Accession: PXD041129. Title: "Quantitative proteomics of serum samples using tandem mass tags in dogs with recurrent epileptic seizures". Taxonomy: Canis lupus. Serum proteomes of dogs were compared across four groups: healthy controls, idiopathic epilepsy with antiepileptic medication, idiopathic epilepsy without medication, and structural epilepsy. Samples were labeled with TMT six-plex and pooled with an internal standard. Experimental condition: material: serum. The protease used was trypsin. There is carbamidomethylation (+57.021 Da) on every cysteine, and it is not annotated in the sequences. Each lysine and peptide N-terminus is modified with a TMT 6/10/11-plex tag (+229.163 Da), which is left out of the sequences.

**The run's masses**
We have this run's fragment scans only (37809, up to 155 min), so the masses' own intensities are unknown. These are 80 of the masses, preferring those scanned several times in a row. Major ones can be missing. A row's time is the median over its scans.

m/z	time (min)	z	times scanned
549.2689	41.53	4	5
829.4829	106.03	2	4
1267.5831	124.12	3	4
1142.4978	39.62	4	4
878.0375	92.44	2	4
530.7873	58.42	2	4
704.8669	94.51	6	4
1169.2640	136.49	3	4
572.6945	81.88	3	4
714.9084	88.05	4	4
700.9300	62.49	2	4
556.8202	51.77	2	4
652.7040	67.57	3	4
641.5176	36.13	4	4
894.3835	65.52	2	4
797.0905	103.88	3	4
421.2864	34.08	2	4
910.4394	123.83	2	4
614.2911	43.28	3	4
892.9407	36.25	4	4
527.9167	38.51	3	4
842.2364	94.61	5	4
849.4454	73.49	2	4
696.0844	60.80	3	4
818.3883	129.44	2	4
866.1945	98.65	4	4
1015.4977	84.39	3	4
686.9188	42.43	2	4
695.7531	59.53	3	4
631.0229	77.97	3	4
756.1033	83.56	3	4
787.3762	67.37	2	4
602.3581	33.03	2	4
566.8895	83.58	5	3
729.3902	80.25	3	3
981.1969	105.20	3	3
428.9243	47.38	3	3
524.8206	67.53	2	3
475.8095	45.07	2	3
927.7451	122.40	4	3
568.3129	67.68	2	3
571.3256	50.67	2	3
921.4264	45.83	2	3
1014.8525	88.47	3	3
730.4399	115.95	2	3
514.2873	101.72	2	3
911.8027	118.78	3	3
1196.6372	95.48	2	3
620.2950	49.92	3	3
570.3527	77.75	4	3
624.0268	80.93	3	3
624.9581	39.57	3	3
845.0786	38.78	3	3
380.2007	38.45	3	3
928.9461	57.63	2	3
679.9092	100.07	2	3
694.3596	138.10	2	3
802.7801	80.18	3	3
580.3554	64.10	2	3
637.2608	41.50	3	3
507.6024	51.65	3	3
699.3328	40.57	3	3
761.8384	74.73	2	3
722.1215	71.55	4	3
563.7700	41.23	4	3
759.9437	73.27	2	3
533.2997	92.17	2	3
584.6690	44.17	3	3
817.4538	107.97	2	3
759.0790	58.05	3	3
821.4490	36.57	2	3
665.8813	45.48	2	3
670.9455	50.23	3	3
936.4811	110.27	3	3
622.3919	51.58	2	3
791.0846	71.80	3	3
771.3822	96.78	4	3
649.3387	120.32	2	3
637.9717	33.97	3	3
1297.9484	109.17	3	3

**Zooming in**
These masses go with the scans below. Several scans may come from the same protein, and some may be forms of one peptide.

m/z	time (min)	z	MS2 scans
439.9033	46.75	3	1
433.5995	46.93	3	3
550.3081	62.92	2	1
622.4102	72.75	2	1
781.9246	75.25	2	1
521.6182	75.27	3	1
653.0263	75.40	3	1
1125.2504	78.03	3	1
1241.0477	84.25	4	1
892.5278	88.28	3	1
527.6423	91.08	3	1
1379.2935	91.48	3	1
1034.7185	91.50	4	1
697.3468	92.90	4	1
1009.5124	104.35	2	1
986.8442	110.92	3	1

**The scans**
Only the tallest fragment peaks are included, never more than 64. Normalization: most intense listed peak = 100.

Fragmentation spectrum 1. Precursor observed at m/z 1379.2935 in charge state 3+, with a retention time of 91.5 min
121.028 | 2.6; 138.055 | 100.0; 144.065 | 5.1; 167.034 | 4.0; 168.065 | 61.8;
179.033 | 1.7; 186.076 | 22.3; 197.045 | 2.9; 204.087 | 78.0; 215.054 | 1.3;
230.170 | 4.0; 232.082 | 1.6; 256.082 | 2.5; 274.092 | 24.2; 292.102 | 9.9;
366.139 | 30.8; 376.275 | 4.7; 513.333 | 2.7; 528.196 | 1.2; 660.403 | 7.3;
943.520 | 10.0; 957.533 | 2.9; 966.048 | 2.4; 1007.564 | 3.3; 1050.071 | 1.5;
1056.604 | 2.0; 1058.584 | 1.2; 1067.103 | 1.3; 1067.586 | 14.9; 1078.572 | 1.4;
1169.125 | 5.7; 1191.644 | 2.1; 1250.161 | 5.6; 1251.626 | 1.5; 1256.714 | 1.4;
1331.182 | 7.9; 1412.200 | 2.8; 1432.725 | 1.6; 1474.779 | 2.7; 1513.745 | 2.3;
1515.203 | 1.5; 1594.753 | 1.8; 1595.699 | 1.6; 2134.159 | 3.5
Assignments: y1 +K 376.275; y2 +H 513.333; y3 +F 660.403; y6 +PAD 943.520; y7 +L 1056.604; y9 +SL 1256.714; y11 +SM 1474.779; oxonium HexNAc fragment 138.055; oxonium HexNAc fragment 144.065; oxonium HexNAc-2H2O 168.065; oxonium HexNAc-H2O 186.076; oxonium HexNAc 204.087; oxonium NeuAc-H2O 274.092; oxonium NeuAc 292.102; oxonium HexHexNAc 366.139; oxonium Hex2HexNAc 528.196; Y0^2 966.048; Y1^2 1067.586; Y2^2 1169.125; Y3^2 1250.161; Y4^2 1331.182; Y5^2 1412.200; Y1 2134.159; intact tag 230.170
Matches: {"N[Glycan:HexNAc4Hex5NeuAc2]LSMSLLPADFHK": "90%"}
Protein: Serpin family D member 1 (SERPIND1, A0A8I3PPY1)

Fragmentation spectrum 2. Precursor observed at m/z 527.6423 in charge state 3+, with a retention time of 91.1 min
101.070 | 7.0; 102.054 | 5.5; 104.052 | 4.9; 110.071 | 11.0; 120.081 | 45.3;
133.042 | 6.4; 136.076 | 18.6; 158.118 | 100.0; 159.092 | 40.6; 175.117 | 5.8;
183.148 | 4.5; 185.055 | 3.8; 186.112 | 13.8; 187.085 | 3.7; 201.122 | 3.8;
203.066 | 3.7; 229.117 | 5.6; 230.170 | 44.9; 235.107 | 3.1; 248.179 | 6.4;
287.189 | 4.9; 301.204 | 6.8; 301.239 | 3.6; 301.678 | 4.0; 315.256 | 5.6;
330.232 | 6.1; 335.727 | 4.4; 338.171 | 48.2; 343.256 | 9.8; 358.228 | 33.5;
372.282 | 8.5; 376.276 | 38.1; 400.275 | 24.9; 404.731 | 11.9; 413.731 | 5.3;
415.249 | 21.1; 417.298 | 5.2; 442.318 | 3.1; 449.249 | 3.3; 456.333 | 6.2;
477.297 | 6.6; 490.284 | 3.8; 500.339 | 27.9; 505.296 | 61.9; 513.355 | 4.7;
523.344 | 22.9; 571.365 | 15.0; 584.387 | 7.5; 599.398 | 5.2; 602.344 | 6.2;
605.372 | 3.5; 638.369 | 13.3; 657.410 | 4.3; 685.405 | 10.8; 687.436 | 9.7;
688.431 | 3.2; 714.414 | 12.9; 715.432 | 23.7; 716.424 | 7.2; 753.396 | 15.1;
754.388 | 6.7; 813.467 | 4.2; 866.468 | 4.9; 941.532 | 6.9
Assignments: y1 +K 376.276; y2 +F 523.344; y3 +D 638.369; y4 +D 753.396; y6^2 +IL 490.284; b1 +Q 358.228; b2 +F 505.296; b3 +P 602.344; b4 +I 715.432; a1 330.232; a2 477.297; a4 687.436; imm. Q 101.070; imm. F 120.081; intact tag 230.170
Matches: {"QFPILDDFK": "98%"}
Protein: Serpin family D member 1 (SERPIND1, A0A8I3PPY1)

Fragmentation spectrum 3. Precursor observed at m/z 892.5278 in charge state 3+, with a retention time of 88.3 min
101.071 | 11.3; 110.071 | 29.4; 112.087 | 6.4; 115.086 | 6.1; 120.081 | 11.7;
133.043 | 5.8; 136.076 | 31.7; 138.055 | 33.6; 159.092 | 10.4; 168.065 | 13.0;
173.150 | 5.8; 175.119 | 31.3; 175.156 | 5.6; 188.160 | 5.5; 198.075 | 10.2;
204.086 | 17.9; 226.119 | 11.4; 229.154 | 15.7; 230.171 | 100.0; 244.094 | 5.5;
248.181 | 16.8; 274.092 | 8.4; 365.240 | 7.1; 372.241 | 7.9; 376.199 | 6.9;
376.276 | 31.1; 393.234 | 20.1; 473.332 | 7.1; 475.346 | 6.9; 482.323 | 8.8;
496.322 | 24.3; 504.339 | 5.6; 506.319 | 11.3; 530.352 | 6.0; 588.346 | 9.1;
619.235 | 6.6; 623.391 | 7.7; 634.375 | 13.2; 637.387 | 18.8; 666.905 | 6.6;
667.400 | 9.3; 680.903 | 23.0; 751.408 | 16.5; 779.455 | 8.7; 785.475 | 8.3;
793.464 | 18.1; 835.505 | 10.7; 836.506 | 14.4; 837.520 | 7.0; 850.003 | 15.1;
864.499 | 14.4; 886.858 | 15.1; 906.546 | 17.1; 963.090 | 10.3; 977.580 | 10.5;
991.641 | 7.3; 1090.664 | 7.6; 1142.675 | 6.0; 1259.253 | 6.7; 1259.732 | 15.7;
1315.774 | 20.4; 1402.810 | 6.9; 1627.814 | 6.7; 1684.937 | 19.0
Assignments: y1 +R 175.119; y3 +SN 376.199; y5 +LV 588.346; y6 +Y 751.408; y7 +I 864.499; y8 +L 977.580; y9 +L 1090.664; y11 +PQ 1315.774; y12 +S 1402.810; y15 +PGQ 1684.937; b1 +Y 393.234; b2 +L 506.319; b3 +Q 634.375; b4 +K 991.641; b4^2 496.322; b7^2 +PGQ 637.387; b8^2 +S 680.903; b10^2 +PQ 793.464; b11^2 +L 850.003; b12^2 +L 906.546; b13^2 +I 963.090; a1 365.240; prec-17^3 886.858; internal-PQ 226.119; imm. Q 101.071; imm. R-17 112.087; imm. Y 136.076; intact tag 230.171
Matches: {"YLQKPGQSPQLLIYLVSNR": "99%"}
Protein: Ig-like domain-containing protein (A0A8C0SKW0)

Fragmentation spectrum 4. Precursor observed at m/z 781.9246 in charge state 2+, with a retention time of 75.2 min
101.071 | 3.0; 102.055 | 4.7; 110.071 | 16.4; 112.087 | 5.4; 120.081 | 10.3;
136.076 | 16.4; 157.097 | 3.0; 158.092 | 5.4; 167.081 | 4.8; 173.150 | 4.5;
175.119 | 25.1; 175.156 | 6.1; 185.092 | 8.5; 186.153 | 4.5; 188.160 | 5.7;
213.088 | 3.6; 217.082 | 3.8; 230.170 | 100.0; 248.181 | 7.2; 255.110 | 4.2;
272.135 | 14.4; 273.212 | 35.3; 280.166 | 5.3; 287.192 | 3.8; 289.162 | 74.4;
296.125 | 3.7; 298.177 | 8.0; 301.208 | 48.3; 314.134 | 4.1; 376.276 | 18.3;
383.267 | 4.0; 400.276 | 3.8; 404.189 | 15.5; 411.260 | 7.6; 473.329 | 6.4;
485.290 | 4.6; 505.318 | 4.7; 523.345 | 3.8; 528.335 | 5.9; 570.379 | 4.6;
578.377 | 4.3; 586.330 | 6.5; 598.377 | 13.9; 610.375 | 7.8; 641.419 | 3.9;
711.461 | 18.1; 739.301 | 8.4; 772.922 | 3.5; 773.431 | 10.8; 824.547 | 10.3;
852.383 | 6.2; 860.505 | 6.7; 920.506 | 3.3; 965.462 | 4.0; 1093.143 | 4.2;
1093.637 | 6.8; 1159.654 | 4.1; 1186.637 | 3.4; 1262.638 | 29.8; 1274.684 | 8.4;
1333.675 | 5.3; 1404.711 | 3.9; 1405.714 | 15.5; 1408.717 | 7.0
Assignments: y1 +R 175.119; y2 +N 289.162; y3 +D 404.189; y6 +YGD 739.301; y7 +I 852.383; y8 +L 965.462; y11 +PSL 1262.638; b1 +A 301.208; b3 +PS 485.290; b4 +L 598.377; b5 +L 711.461; b6 +I 824.547; b9 +YGD 1159.654; b10 +D 1274.684; y1-17 158.092; y2-17 272.135; a1 273.212; a4 570.379; prec-18^2 772.922; internal-PS-28 157.097; internal-PS-18 167.081; internal-PS 185.092; internal-PSL-18 280.166; internal-PSL 298.177; internal-PSLL 411.260; imm. R-17 112.087; imm. Y 136.076; intact tag 230.170
Matches: {"APSLLIYGDDNR": "99%"}
Protein: Ig-like domain-containing protein (A0A8C0P2F2)

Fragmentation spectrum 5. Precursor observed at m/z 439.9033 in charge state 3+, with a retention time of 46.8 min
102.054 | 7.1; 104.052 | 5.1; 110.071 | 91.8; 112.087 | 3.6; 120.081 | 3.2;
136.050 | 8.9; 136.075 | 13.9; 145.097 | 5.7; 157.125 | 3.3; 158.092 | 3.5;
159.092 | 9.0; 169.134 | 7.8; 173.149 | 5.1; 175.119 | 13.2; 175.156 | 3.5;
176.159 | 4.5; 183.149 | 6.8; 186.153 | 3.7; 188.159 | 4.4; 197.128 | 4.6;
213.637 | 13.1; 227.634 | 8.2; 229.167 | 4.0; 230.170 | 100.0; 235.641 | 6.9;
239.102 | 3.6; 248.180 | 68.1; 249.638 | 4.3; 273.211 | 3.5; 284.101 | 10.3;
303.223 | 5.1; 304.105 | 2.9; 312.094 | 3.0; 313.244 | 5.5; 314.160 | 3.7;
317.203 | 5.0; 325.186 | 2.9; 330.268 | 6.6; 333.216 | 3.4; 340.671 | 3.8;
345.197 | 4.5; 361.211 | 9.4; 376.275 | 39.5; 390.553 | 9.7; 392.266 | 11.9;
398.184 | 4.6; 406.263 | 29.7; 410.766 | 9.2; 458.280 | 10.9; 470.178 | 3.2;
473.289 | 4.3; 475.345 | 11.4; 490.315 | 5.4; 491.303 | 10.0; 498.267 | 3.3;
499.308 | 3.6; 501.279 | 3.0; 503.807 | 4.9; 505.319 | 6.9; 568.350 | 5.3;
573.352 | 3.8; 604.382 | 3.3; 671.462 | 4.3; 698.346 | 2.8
Assignments: none
Matches: unidentified

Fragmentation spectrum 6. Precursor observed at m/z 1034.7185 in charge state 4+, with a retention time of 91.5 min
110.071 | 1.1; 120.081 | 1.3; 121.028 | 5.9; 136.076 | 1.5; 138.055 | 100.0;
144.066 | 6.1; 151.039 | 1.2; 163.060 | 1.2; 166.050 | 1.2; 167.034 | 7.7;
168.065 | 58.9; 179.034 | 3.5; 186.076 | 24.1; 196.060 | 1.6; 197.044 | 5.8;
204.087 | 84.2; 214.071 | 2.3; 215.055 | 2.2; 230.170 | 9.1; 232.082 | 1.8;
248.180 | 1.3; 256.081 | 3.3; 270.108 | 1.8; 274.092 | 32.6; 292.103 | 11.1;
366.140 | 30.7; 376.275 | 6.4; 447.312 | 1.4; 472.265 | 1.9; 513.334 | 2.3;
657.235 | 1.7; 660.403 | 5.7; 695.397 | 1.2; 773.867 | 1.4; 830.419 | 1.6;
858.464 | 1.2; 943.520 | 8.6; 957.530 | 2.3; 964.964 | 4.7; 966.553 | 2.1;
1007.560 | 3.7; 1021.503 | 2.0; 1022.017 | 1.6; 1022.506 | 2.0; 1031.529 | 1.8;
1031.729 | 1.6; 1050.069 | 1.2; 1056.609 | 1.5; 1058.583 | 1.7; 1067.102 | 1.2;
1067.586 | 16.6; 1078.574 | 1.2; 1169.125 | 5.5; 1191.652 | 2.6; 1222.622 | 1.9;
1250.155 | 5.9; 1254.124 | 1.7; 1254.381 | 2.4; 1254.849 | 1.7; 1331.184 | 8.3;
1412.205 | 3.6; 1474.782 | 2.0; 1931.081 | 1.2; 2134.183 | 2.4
Assignments: y1 +K 376.275; y2 +H 513.334; y3 +F 660.403; y6 +PAD 943.520; y6^2 472.265; y7 +L 1056.609; y11 1474.782; b6-17 858.464; oxonium HexNAc fragment 138.055; oxonium HexNAc fragment 144.066; oxonium HexNAc-2H2O 168.065; oxonium HexNAc-H2O 186.076; oxonium HexNAc 204.087; oxonium NeuAc-H2O 274.092; oxonium NeuAc 292.103; oxonium HexHexNAc 366.140; oxonium HexHexNAcNeuAc 657.235; Y1^2 1067.586; Y2^2 1169.125; Y3^2 1250.155; Y4^2 1331.184; Y5^2 1412.205; Y0 1931.081; imm. H 110.071; imm. F 120.081; intact tag 230.170
Matches: {"N[Glycan:HexNAc4Hex5NeuAc2]LSMSLLPADFHK": "90%"}
Protein: Serpin family D member 1 (SERPIND1, A0A8I3PPY1)

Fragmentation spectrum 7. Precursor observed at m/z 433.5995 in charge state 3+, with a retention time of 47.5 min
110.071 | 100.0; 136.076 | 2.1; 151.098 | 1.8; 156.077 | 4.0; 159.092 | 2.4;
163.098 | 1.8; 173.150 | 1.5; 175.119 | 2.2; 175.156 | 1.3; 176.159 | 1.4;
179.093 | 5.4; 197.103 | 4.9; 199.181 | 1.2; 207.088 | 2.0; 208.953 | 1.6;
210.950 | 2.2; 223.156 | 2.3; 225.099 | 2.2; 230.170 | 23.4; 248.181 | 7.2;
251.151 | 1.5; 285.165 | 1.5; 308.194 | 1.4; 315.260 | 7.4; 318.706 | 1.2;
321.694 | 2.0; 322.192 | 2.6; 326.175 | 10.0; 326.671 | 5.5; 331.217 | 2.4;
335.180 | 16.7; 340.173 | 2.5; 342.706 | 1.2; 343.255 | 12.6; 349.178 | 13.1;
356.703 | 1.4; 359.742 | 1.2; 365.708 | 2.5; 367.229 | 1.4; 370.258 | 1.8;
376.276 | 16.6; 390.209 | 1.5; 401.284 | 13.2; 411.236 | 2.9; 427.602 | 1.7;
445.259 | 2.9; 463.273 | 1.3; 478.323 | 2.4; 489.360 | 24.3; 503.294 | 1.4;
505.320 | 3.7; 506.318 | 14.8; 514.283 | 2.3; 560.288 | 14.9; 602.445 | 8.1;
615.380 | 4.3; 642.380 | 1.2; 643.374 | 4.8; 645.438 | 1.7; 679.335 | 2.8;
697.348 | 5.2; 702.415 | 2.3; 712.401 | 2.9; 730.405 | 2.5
Assignments: y1 +K 376.276; y2 +L 489.360; y3 +I 602.445; y4^2 +H 370.258; b1 +T 331.217; b2 +N 445.259; b3 +N[Deamidated] 560.288; b4 +H 697.348; b4^2 349.178; b4-18 679.335; b4-18^2 340.173; internal-HI-28 223.156; internal-HI 251.151; imm. H 110.071; intact tag 230.170
Matches: {"TNN[Deamidated]HILK": "95%", "TN[Deamidated]NHILK": "5%"}
The peaks do not settle the modification site.
Protein: Serpin family D member 1 (SERPIND1, A0A8I3PPY1)

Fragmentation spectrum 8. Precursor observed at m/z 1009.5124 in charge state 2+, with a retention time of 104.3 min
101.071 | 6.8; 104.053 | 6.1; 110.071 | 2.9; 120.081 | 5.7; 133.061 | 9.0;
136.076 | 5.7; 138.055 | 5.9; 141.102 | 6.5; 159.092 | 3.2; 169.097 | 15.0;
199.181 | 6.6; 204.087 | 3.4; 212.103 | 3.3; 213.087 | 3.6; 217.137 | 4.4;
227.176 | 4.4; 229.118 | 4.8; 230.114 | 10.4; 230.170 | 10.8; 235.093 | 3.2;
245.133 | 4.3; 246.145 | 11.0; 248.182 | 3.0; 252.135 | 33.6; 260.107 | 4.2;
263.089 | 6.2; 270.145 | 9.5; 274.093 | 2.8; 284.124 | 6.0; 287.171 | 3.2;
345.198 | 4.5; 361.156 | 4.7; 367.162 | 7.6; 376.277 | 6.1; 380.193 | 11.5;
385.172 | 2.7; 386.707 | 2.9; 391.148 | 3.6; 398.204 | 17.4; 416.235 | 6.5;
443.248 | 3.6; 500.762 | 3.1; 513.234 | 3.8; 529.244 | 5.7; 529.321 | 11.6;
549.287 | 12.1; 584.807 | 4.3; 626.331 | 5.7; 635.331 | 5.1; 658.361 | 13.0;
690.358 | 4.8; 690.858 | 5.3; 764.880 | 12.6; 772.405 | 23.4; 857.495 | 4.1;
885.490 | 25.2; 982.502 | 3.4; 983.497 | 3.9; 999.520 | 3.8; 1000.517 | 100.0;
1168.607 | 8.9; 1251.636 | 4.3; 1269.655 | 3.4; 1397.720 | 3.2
Assignments: y1 +N 133.061; y2 +L 246.145; b1 +D 345.198; b2 +A 416.235; b3 +L 529.321; b4 +E 658.361; b5 +N 772.405; b6 +I 885.490; b7 +D 1000.517; b9 +PA 1168.607; b10 +T 1269.655; b11 +Q 1397.720; y2-17 229.118; b7-18 982.502; b7-17 983.497; b10-18 1251.636; a6 857.495; internal-PA-28 141.102; internal-PA 169.097; internal-IL-28 199.181; internal-TQ-18 212.103; internal-DP 213.087; internal-MI-28 217.137; internal-IL 227.176; internal-TQ 230.114; internal-MM-28 235.093; internal-MI 245.133; internal-PAT-18 252.135; internal-QM 260.107; internal-MM 263.089; internal-PAT 270.145; internal-DPA 284.124; internal-TQM 361.156; internal-DPAT 385.172; internal-QMM 391.148; internal-PATQ 398.204; internal-PATQM 529.244; imm. Q 101.071; imm. M 104.053; intact tag 230.170
Matches: {"DALENIDPATQMMILN": "99%"}
Protein: Serpin family D member 1 (SERPIND1, A0A8I3PPY1)

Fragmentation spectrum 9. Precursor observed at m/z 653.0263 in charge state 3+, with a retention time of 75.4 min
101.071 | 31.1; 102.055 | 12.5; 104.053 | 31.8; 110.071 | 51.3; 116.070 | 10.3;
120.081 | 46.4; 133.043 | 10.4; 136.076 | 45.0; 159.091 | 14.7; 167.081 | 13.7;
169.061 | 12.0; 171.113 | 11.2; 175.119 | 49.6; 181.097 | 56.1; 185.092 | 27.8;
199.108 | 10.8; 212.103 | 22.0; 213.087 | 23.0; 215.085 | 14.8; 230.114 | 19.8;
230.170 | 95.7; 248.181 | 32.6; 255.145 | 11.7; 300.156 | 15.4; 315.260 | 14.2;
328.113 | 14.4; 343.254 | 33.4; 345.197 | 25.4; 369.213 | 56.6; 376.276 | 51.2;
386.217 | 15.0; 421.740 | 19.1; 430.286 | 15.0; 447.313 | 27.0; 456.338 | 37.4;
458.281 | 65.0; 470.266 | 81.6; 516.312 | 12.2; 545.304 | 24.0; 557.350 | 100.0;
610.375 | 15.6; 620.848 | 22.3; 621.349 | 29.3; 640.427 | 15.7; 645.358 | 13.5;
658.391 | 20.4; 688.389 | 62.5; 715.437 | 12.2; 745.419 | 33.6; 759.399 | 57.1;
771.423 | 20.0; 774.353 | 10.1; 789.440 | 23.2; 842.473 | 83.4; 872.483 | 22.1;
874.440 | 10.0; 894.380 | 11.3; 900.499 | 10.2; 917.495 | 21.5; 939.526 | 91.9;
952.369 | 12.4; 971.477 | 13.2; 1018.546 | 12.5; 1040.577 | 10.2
Assignments: y1 +R 175.119; y5 545.304; y6 +L 658.391; y7 +S 745.419; y8 +P 842.473; y8^2 421.740; y9 +P 939.526; y9^2 470.266; y10 +T 1040.577; b1 +D 345.197; b2 +I 458.281; b3 +V 557.350; b4 +M 688.389; b5 +T 789.440; b6 +Q 917.495; b7 +T 1018.546; y2-17 255.145; b5-18 771.423; a2 430.286; internal-PS-18 167.081; internal-TP-28 171.113; internal-TP-18 181.097; internal-PS 185.092; internal-TP 199.108; internal-TQ-18 212.103; internal-TQ 230.114; imm. Q 101.071; imm. M 104.053; intact tag 230.170
Matches: {"DIVMTQTPPSLSVSPR": "98%"}
Protein: Ig-like domain-containing protein (A0A8C0SKW0)

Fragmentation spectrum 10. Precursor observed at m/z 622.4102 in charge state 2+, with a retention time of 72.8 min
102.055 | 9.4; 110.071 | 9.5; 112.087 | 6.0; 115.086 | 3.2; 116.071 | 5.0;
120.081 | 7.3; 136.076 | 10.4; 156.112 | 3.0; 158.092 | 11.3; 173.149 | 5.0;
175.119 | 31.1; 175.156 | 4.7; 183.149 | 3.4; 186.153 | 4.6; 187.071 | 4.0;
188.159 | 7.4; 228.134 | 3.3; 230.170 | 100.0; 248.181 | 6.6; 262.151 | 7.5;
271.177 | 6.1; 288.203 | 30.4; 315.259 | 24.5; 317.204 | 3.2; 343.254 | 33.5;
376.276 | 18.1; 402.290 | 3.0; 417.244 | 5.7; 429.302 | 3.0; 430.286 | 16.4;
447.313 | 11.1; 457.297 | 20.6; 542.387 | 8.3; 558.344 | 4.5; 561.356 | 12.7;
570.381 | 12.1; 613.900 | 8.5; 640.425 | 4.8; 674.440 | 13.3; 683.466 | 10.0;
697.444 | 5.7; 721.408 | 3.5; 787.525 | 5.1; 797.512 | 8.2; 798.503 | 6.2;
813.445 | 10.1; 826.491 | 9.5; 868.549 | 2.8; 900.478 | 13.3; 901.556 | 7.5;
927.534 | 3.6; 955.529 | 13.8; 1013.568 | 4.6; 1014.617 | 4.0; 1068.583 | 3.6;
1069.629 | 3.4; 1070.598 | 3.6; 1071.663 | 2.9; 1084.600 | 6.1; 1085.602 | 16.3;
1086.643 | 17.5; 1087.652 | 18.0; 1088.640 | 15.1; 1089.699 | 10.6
Assignments: y1 +K 376.276; y2 +A 447.313; y3 +N 561.356; y4 +L 674.440; y5 +I 787.525; b1 +L 343.254; b2 +N 457.297; b3 +I 570.381; b4 +L 683.466; b5 +N 797.512; b6 +A 868.549; y2-17 430.286; a1 315.259; a2 429.302; a3 542.387; prec-17^2 613.900; intact tag 230.170
Matches: {"LNILNAK": "99%"}
Protein: Serpin family D member 1 (SERPIND1, A0A8I3PPY1)
Apparently also in the isolation window: LSPLGEELR [z=2] - y1 175.119; y2 288.203; y3 417.244; b4 640.425; b5 697.444; y7 813.445; b6 826.491; y8 900.478; b7 955.529

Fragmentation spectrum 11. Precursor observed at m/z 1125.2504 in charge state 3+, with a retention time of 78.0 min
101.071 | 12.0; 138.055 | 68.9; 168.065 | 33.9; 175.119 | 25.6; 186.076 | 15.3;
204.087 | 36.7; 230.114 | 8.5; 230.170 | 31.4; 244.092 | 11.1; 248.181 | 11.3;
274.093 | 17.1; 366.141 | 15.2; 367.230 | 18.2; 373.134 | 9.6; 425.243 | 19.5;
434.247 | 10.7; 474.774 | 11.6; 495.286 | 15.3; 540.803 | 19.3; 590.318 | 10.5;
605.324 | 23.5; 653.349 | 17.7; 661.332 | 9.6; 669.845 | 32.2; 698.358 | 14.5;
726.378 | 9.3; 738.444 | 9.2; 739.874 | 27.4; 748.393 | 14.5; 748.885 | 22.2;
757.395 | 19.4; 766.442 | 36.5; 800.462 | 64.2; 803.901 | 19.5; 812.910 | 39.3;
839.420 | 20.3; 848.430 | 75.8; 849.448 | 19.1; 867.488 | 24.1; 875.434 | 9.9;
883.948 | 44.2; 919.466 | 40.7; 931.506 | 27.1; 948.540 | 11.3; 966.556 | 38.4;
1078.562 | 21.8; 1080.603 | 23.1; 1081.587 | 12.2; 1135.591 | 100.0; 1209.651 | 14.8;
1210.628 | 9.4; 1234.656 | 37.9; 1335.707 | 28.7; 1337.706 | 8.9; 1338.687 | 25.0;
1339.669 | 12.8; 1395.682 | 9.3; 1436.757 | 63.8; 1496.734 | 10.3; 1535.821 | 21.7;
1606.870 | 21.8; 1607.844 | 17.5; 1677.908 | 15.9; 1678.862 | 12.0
Assignments: y1 +R 175.119; y5 590.318; y7 +PL 800.462; y8 +M 931.506; y9 +F 1078.562; y10 +G 1135.591; y11 +V 1234.656; y12 +T 1335.707; y13 +T 1436.757; y14 +V 1535.821; y15 +A 1606.870; y16 +A 1677.908; b1 +H 367.230; b2 +Q 495.286; b4 +GT 653.349; b5 +I 766.442; b6 +T 867.488; b6^2 434.247; b7 +V 966.556; b8 +N 1080.603; b8^2 540.803; b9 +E 1209.651; b9^2 605.324; b10 +E 1338.687; b10^2 669.845; b11^2 +G 698.358; b12^2 +T 748.885; b13^2 +Q 812.910; b14^2 +A 848.430; b15^2 +A 883.948; b16^2 +A 919.466; b6-18^2 425.243; b7-18 948.540; b7-18^2 474.774; b10-17^2 661.332; b12-18^2 739.874; b13-18^2 803.901; b14-18^2 839.420; b15-17^2 875.434; a5 738.444; internal-TQ 230.114; internal-NE 244.092; internal-NEE 373.134; imm. Q 101.071; intact tag 230.170
Matches: {"HQGTITVNEEGTQAAAVTTVGFMPLSTQVR isolated at M+1": "99%"}
Protein: Serpin family D member 1 (SERPIND1, A0A8I3PPY1)

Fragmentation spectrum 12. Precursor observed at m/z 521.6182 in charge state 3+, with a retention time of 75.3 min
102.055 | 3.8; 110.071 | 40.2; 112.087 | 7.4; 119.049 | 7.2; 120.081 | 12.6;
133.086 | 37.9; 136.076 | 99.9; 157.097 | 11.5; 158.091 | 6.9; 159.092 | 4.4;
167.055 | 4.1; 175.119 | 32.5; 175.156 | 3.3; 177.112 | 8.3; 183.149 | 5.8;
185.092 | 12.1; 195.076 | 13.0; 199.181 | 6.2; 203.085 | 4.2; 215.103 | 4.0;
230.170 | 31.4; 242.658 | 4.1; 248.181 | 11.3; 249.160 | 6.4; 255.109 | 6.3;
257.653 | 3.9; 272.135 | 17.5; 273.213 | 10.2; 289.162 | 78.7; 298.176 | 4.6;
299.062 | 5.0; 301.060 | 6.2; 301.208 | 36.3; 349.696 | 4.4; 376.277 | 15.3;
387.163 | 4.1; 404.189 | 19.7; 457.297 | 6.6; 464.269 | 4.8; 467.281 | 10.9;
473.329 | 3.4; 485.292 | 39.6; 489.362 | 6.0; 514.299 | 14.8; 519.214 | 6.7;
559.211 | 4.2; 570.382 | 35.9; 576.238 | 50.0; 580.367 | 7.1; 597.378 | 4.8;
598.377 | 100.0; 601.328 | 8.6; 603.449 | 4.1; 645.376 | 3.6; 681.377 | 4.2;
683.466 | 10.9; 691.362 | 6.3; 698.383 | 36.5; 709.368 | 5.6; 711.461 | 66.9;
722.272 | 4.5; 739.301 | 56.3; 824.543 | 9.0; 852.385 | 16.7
The same neutral mass as scan 4, in a different charge state and at about the same time. The peaks in common include scan 4's b4, b5, b6, y1, y2, y3, y6 and y7.
Assignments: y1 +R 175.119; y2 +N 289.162; y3 +D 404.189; y4 +D 519.214; y5 +G 576.238; y6 +Y 739.301; y7 +I 852.385; b1 +A 301.208; b3 +PS 485.292; b4 +L 598.377; b5 +L 711.461; b6 +I 824.543; y1-17 158.091; y2-17 272.135; y3-17 387.163; y5-17 559.211; y6-17 722.272; b3-18 467.281; b4-18 580.367; a1 273.213; a3 457.297; a4 570.382; a5 683.466; internal-PS-28 157.097; internal-PS 185.092; internal-PSL 298.176; imm. R-17 112.087; imm. Y 136.076; intact tag 230.170
Matches: {"APSLLIYGDDNR": "99%"}
Protein: Ig-like domain-containing protein (A0A8C0P2F2)

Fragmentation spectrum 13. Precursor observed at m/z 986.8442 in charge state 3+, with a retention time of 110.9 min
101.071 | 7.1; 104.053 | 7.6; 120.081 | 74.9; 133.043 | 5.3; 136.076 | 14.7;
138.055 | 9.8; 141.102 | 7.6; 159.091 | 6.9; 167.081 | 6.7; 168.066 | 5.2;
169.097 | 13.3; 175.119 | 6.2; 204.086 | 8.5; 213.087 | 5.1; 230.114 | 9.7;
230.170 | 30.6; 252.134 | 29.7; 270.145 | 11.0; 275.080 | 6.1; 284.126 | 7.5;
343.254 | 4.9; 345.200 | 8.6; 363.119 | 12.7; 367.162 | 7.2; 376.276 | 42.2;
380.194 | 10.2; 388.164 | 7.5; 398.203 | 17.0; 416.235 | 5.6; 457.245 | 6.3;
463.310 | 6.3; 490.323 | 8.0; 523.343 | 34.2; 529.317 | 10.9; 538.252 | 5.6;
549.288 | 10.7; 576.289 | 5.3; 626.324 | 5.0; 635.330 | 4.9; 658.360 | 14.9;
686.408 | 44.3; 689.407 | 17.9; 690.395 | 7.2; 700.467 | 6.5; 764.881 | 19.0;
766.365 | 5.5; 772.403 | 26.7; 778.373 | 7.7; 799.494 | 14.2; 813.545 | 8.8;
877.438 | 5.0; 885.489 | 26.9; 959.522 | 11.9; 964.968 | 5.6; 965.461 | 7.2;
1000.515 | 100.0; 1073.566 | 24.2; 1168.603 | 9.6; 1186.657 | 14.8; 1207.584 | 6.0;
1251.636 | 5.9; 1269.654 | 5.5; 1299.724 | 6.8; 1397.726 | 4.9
Relative to scan 8, this peptide measures about 940.50 Da heavier. Shared peaks include that scan's b3, b4, b5, b6, b7, b9, b10 and b11. Moved by the same mass: scan 8's y1 to 1073.566 (y6 here), y2 to 1186.657 (y7 here).
Assignments: y1 +K 376.276; y2 +F 523.343; y3 +Y 686.408; y4 +I 799.494; y5 +C 959.522; y6 +N 1073.566; y7 +L 1186.657; y8 +I 1299.724; b1 +D 345.200; b2 +A 416.235; b3 +L 529.317; b4 +E 658.360; b5 +N 772.403; b6 +I 885.489; b7 +D 1000.515; b9 +PA 1168.603; b10 +T 1269.654; b11 +Q 1397.726; b10-18 1251.636; internal-PA-28 141.102; internal-PA 169.097; internal-DP 213.087; internal-TQ 230.114; internal-PAT-18 252.134; internal-PAT 270.145; internal-NC 275.080; internal-DPA 284.126; internal-LNC 388.164; internal-PATQ 398.203; imm. Q 101.071; imm. M 104.053; imm. F 120.081; imm. C(cam) 133.043; imm. Y 136.076; intact tag 230.170
Matches: {"DALENIDPATQMMILNCIYFK": "99%"}
Protein: Serpin family D member 1 (SERPIND1, A0A8I3PPY1)

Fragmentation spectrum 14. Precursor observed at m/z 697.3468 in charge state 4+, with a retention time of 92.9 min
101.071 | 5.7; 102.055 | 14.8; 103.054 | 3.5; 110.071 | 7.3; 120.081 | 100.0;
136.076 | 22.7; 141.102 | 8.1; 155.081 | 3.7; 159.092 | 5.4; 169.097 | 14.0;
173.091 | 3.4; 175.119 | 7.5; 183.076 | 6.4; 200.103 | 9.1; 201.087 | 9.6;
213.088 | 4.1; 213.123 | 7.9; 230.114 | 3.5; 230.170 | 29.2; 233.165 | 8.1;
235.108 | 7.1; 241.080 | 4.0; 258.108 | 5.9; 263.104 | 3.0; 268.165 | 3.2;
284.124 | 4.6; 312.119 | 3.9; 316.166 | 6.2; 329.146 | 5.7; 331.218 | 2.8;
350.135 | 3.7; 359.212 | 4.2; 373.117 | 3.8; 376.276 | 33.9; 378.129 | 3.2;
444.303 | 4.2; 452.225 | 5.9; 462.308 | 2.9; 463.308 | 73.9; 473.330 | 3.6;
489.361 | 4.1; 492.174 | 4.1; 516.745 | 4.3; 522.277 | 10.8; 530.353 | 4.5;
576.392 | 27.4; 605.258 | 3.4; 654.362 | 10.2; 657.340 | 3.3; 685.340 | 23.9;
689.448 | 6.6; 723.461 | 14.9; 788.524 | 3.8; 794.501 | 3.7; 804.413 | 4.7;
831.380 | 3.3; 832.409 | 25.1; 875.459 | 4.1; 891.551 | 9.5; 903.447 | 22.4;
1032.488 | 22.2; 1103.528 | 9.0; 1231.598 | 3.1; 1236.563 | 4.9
Assignments: y1 +K 376.276; y2 +S 463.308; y3 +I 576.392; y4 +F 723.461; y5 +A 794.501; y6 +P 891.551; b1 +E 359.212; b2 +Y 522.277; b3 +Y 685.340; b4 +F 832.409; b5 +A 903.447; b6 +E 1032.488; b7 +A 1103.528; a1 331.218; a3 657.340; a4 804.413; internal-PA-28 141.102; internal-PA 169.097; internal-AE-28 173.091; internal-AE-18 183.076; internal-AQ 200.103; internal-AE 201.087; internal-DP 213.088; internal-QE-28 230.114; internal-FS 235.108; internal-QE 258.108; internal-DF 263.104; internal-DPA 284.124; internal-PAF 316.166; internal-EAQ 329.146; internal-DFS 350.135; imm. Q 101.071; imm. E 102.055; imm. F 120.081; imm. Y 136.076; intact tag 230.170
Matches: {"EYYFAEAQEADFSDPAFISK": "99%"}
Protein: Serpin family D member 1 (SERPIND1, A0A8I3PPY1)

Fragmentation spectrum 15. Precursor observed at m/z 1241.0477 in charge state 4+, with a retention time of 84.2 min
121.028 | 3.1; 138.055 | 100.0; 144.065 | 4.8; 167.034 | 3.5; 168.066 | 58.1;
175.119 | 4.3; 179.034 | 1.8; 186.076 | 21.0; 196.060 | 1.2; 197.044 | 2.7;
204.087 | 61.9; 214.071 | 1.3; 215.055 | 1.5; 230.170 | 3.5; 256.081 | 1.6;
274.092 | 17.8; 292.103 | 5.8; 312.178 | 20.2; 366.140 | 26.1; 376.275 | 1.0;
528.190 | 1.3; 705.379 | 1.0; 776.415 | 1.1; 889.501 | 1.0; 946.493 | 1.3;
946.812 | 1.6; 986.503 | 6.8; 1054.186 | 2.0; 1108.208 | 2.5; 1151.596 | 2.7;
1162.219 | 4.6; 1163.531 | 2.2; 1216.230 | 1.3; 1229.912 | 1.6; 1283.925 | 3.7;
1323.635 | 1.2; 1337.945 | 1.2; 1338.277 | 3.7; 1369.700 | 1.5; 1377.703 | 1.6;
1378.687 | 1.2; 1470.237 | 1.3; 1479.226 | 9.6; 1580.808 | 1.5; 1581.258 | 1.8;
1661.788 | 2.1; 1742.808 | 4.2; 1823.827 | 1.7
Assignments: y1 +R 175.119; y2 +H 312.178; b5 705.379; b6 +A 776.415; b7 +L 889.501; b9 +FD 1151.596; oxonium HexNAc fragment 138.055; oxonium HexNAc fragment 144.065; oxonium HexNAc-2H2O 168.066; oxonium HexNAc-H2O 186.076; oxonium HexNAc 204.087; oxonium NeuAc-H2O 274.092; oxonium NeuAc 292.103; oxonium HexHexNAc 366.140; oxonium Hex2HexNAc 528.190; Y1^3 986.503; Y2^3 1054.186; Y3^3 1108.208; Y4^3 1162.219; Y0^2 1377.703; intact tag 230.170
Matches: {"SMGVTALFDKESN[Glycan:HexNAc4Hex5NeuAc2]MTGISDHR isolated at M+2": "90%"}
Protein: Serpin family D member 1 (SERPIND1, A0A8I3PPY1)

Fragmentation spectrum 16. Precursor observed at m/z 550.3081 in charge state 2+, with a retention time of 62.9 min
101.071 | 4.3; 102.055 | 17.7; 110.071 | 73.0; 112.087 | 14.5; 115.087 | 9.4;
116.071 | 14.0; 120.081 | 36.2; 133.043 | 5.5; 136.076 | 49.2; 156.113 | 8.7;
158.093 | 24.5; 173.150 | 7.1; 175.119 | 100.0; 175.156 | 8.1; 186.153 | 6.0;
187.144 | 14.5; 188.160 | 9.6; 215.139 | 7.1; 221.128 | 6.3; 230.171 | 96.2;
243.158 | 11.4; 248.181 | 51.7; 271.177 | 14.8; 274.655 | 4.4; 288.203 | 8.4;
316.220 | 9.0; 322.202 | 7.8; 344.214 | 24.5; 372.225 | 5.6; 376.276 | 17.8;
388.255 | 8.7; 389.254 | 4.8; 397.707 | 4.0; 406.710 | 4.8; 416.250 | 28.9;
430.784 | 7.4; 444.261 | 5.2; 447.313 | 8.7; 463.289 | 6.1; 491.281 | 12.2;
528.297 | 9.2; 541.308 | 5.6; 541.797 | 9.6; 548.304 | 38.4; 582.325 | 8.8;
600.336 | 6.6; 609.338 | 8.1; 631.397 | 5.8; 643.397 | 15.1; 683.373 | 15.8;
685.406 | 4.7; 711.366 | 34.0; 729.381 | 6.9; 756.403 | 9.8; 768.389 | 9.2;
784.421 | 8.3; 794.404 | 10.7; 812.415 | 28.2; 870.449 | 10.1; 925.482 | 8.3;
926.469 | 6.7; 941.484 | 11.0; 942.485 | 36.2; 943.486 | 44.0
Assignments: y1 +R 175.119; y2 +L 288.203; y3 +T 389.254; y5 +GY 609.338; y6 +F 756.403; b1 +N 344.214; b2 +F 491.281; b3 +G 548.304; b4 +Y 711.366; b5 +T 812.415; y1-17 158.093; y2-17 271.177; y3-17 372.225; b5-18 794.404; a1 316.220; a2 463.289; a4 683.373; a5 784.421; prec-18^2 541.308; prec-17^2 541.797; internal-TL-28 187.144; internal-TL 215.139; imm. R-17 112.087; imm. F 120.081; imm. Y 136.076; intact tag 230.171
Matches: {"NFGYTLR": "99%"}
Protein: Serpin family D member 1 (SERPIND1, A0A8I3PPY1)

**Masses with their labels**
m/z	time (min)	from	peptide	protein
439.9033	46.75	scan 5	unknown	-
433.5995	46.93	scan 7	TNN[Deamidated]HILK (site uncertain)	SERPIND1
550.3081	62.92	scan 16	NFGYTLR	SERPIND1
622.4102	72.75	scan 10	LNILNAK	SERPIND1
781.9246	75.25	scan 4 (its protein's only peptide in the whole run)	APSLLIYGDDNR	Ig-like domain-containing protein (A0A8C0P2F2) (rests on one peptide)
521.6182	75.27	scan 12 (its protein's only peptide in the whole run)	APSLLIYGDDNR	Ig-like domain-containing protein (A0A8C0P2F2) (rests on one peptide)
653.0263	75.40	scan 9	DIVMTQTPPSLSVSPR	Ig-like domain-containing protein (A0A8C0SKW0)
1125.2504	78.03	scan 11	HQGTITVNEEGTQAAAVTTVGFMPLSTQVR isolated at M+1	SERPIND1
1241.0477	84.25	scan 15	SMGVTALFDKESN[Glycan:HexNAc4Hex5NeuAc2]MTGISDHR isolated at M+2	SERPIND1
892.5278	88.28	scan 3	YLQKPGQSPQLLIYLVSNR	Ig-like domain-containing protein (A0A8C0SKW0)
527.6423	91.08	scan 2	QFPILDDFK	SERPIND1
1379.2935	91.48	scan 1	N[Glycan:HexNAc4Hex5NeuAc2]LSMSLLPADFHK	SERPIND1
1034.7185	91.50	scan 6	N[Glycan:HexNAc4Hex5NeuAc2]LSMSLLPADFHK	SERPIND1
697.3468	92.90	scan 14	EYYFAEAQEADFSDPAFISK	SERPIND1
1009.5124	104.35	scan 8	DALENIDPATQMMILN	SERPIND1
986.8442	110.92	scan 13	DALENIDPATQMMILNCIYFK	SERPIND1

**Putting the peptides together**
- Scans 1, 2, 6, 7, 8, 10, 11, 13, 14, 15 and 16: 10 peptides of Serpin family D member 1 (SERPIND1, A0A8I3PPY1). These scans cover residues 98-110, 173-179, 260-266, 276-284, 289-315, 323-343, 458-478 and 486-515 of its 546 residues.
- Scans 3 and 9: 2 peptides of Ig-like domain-containing protein (A0A8C0SKW0). These scans cover residues 1-16 and 41-59 of its 106 residues.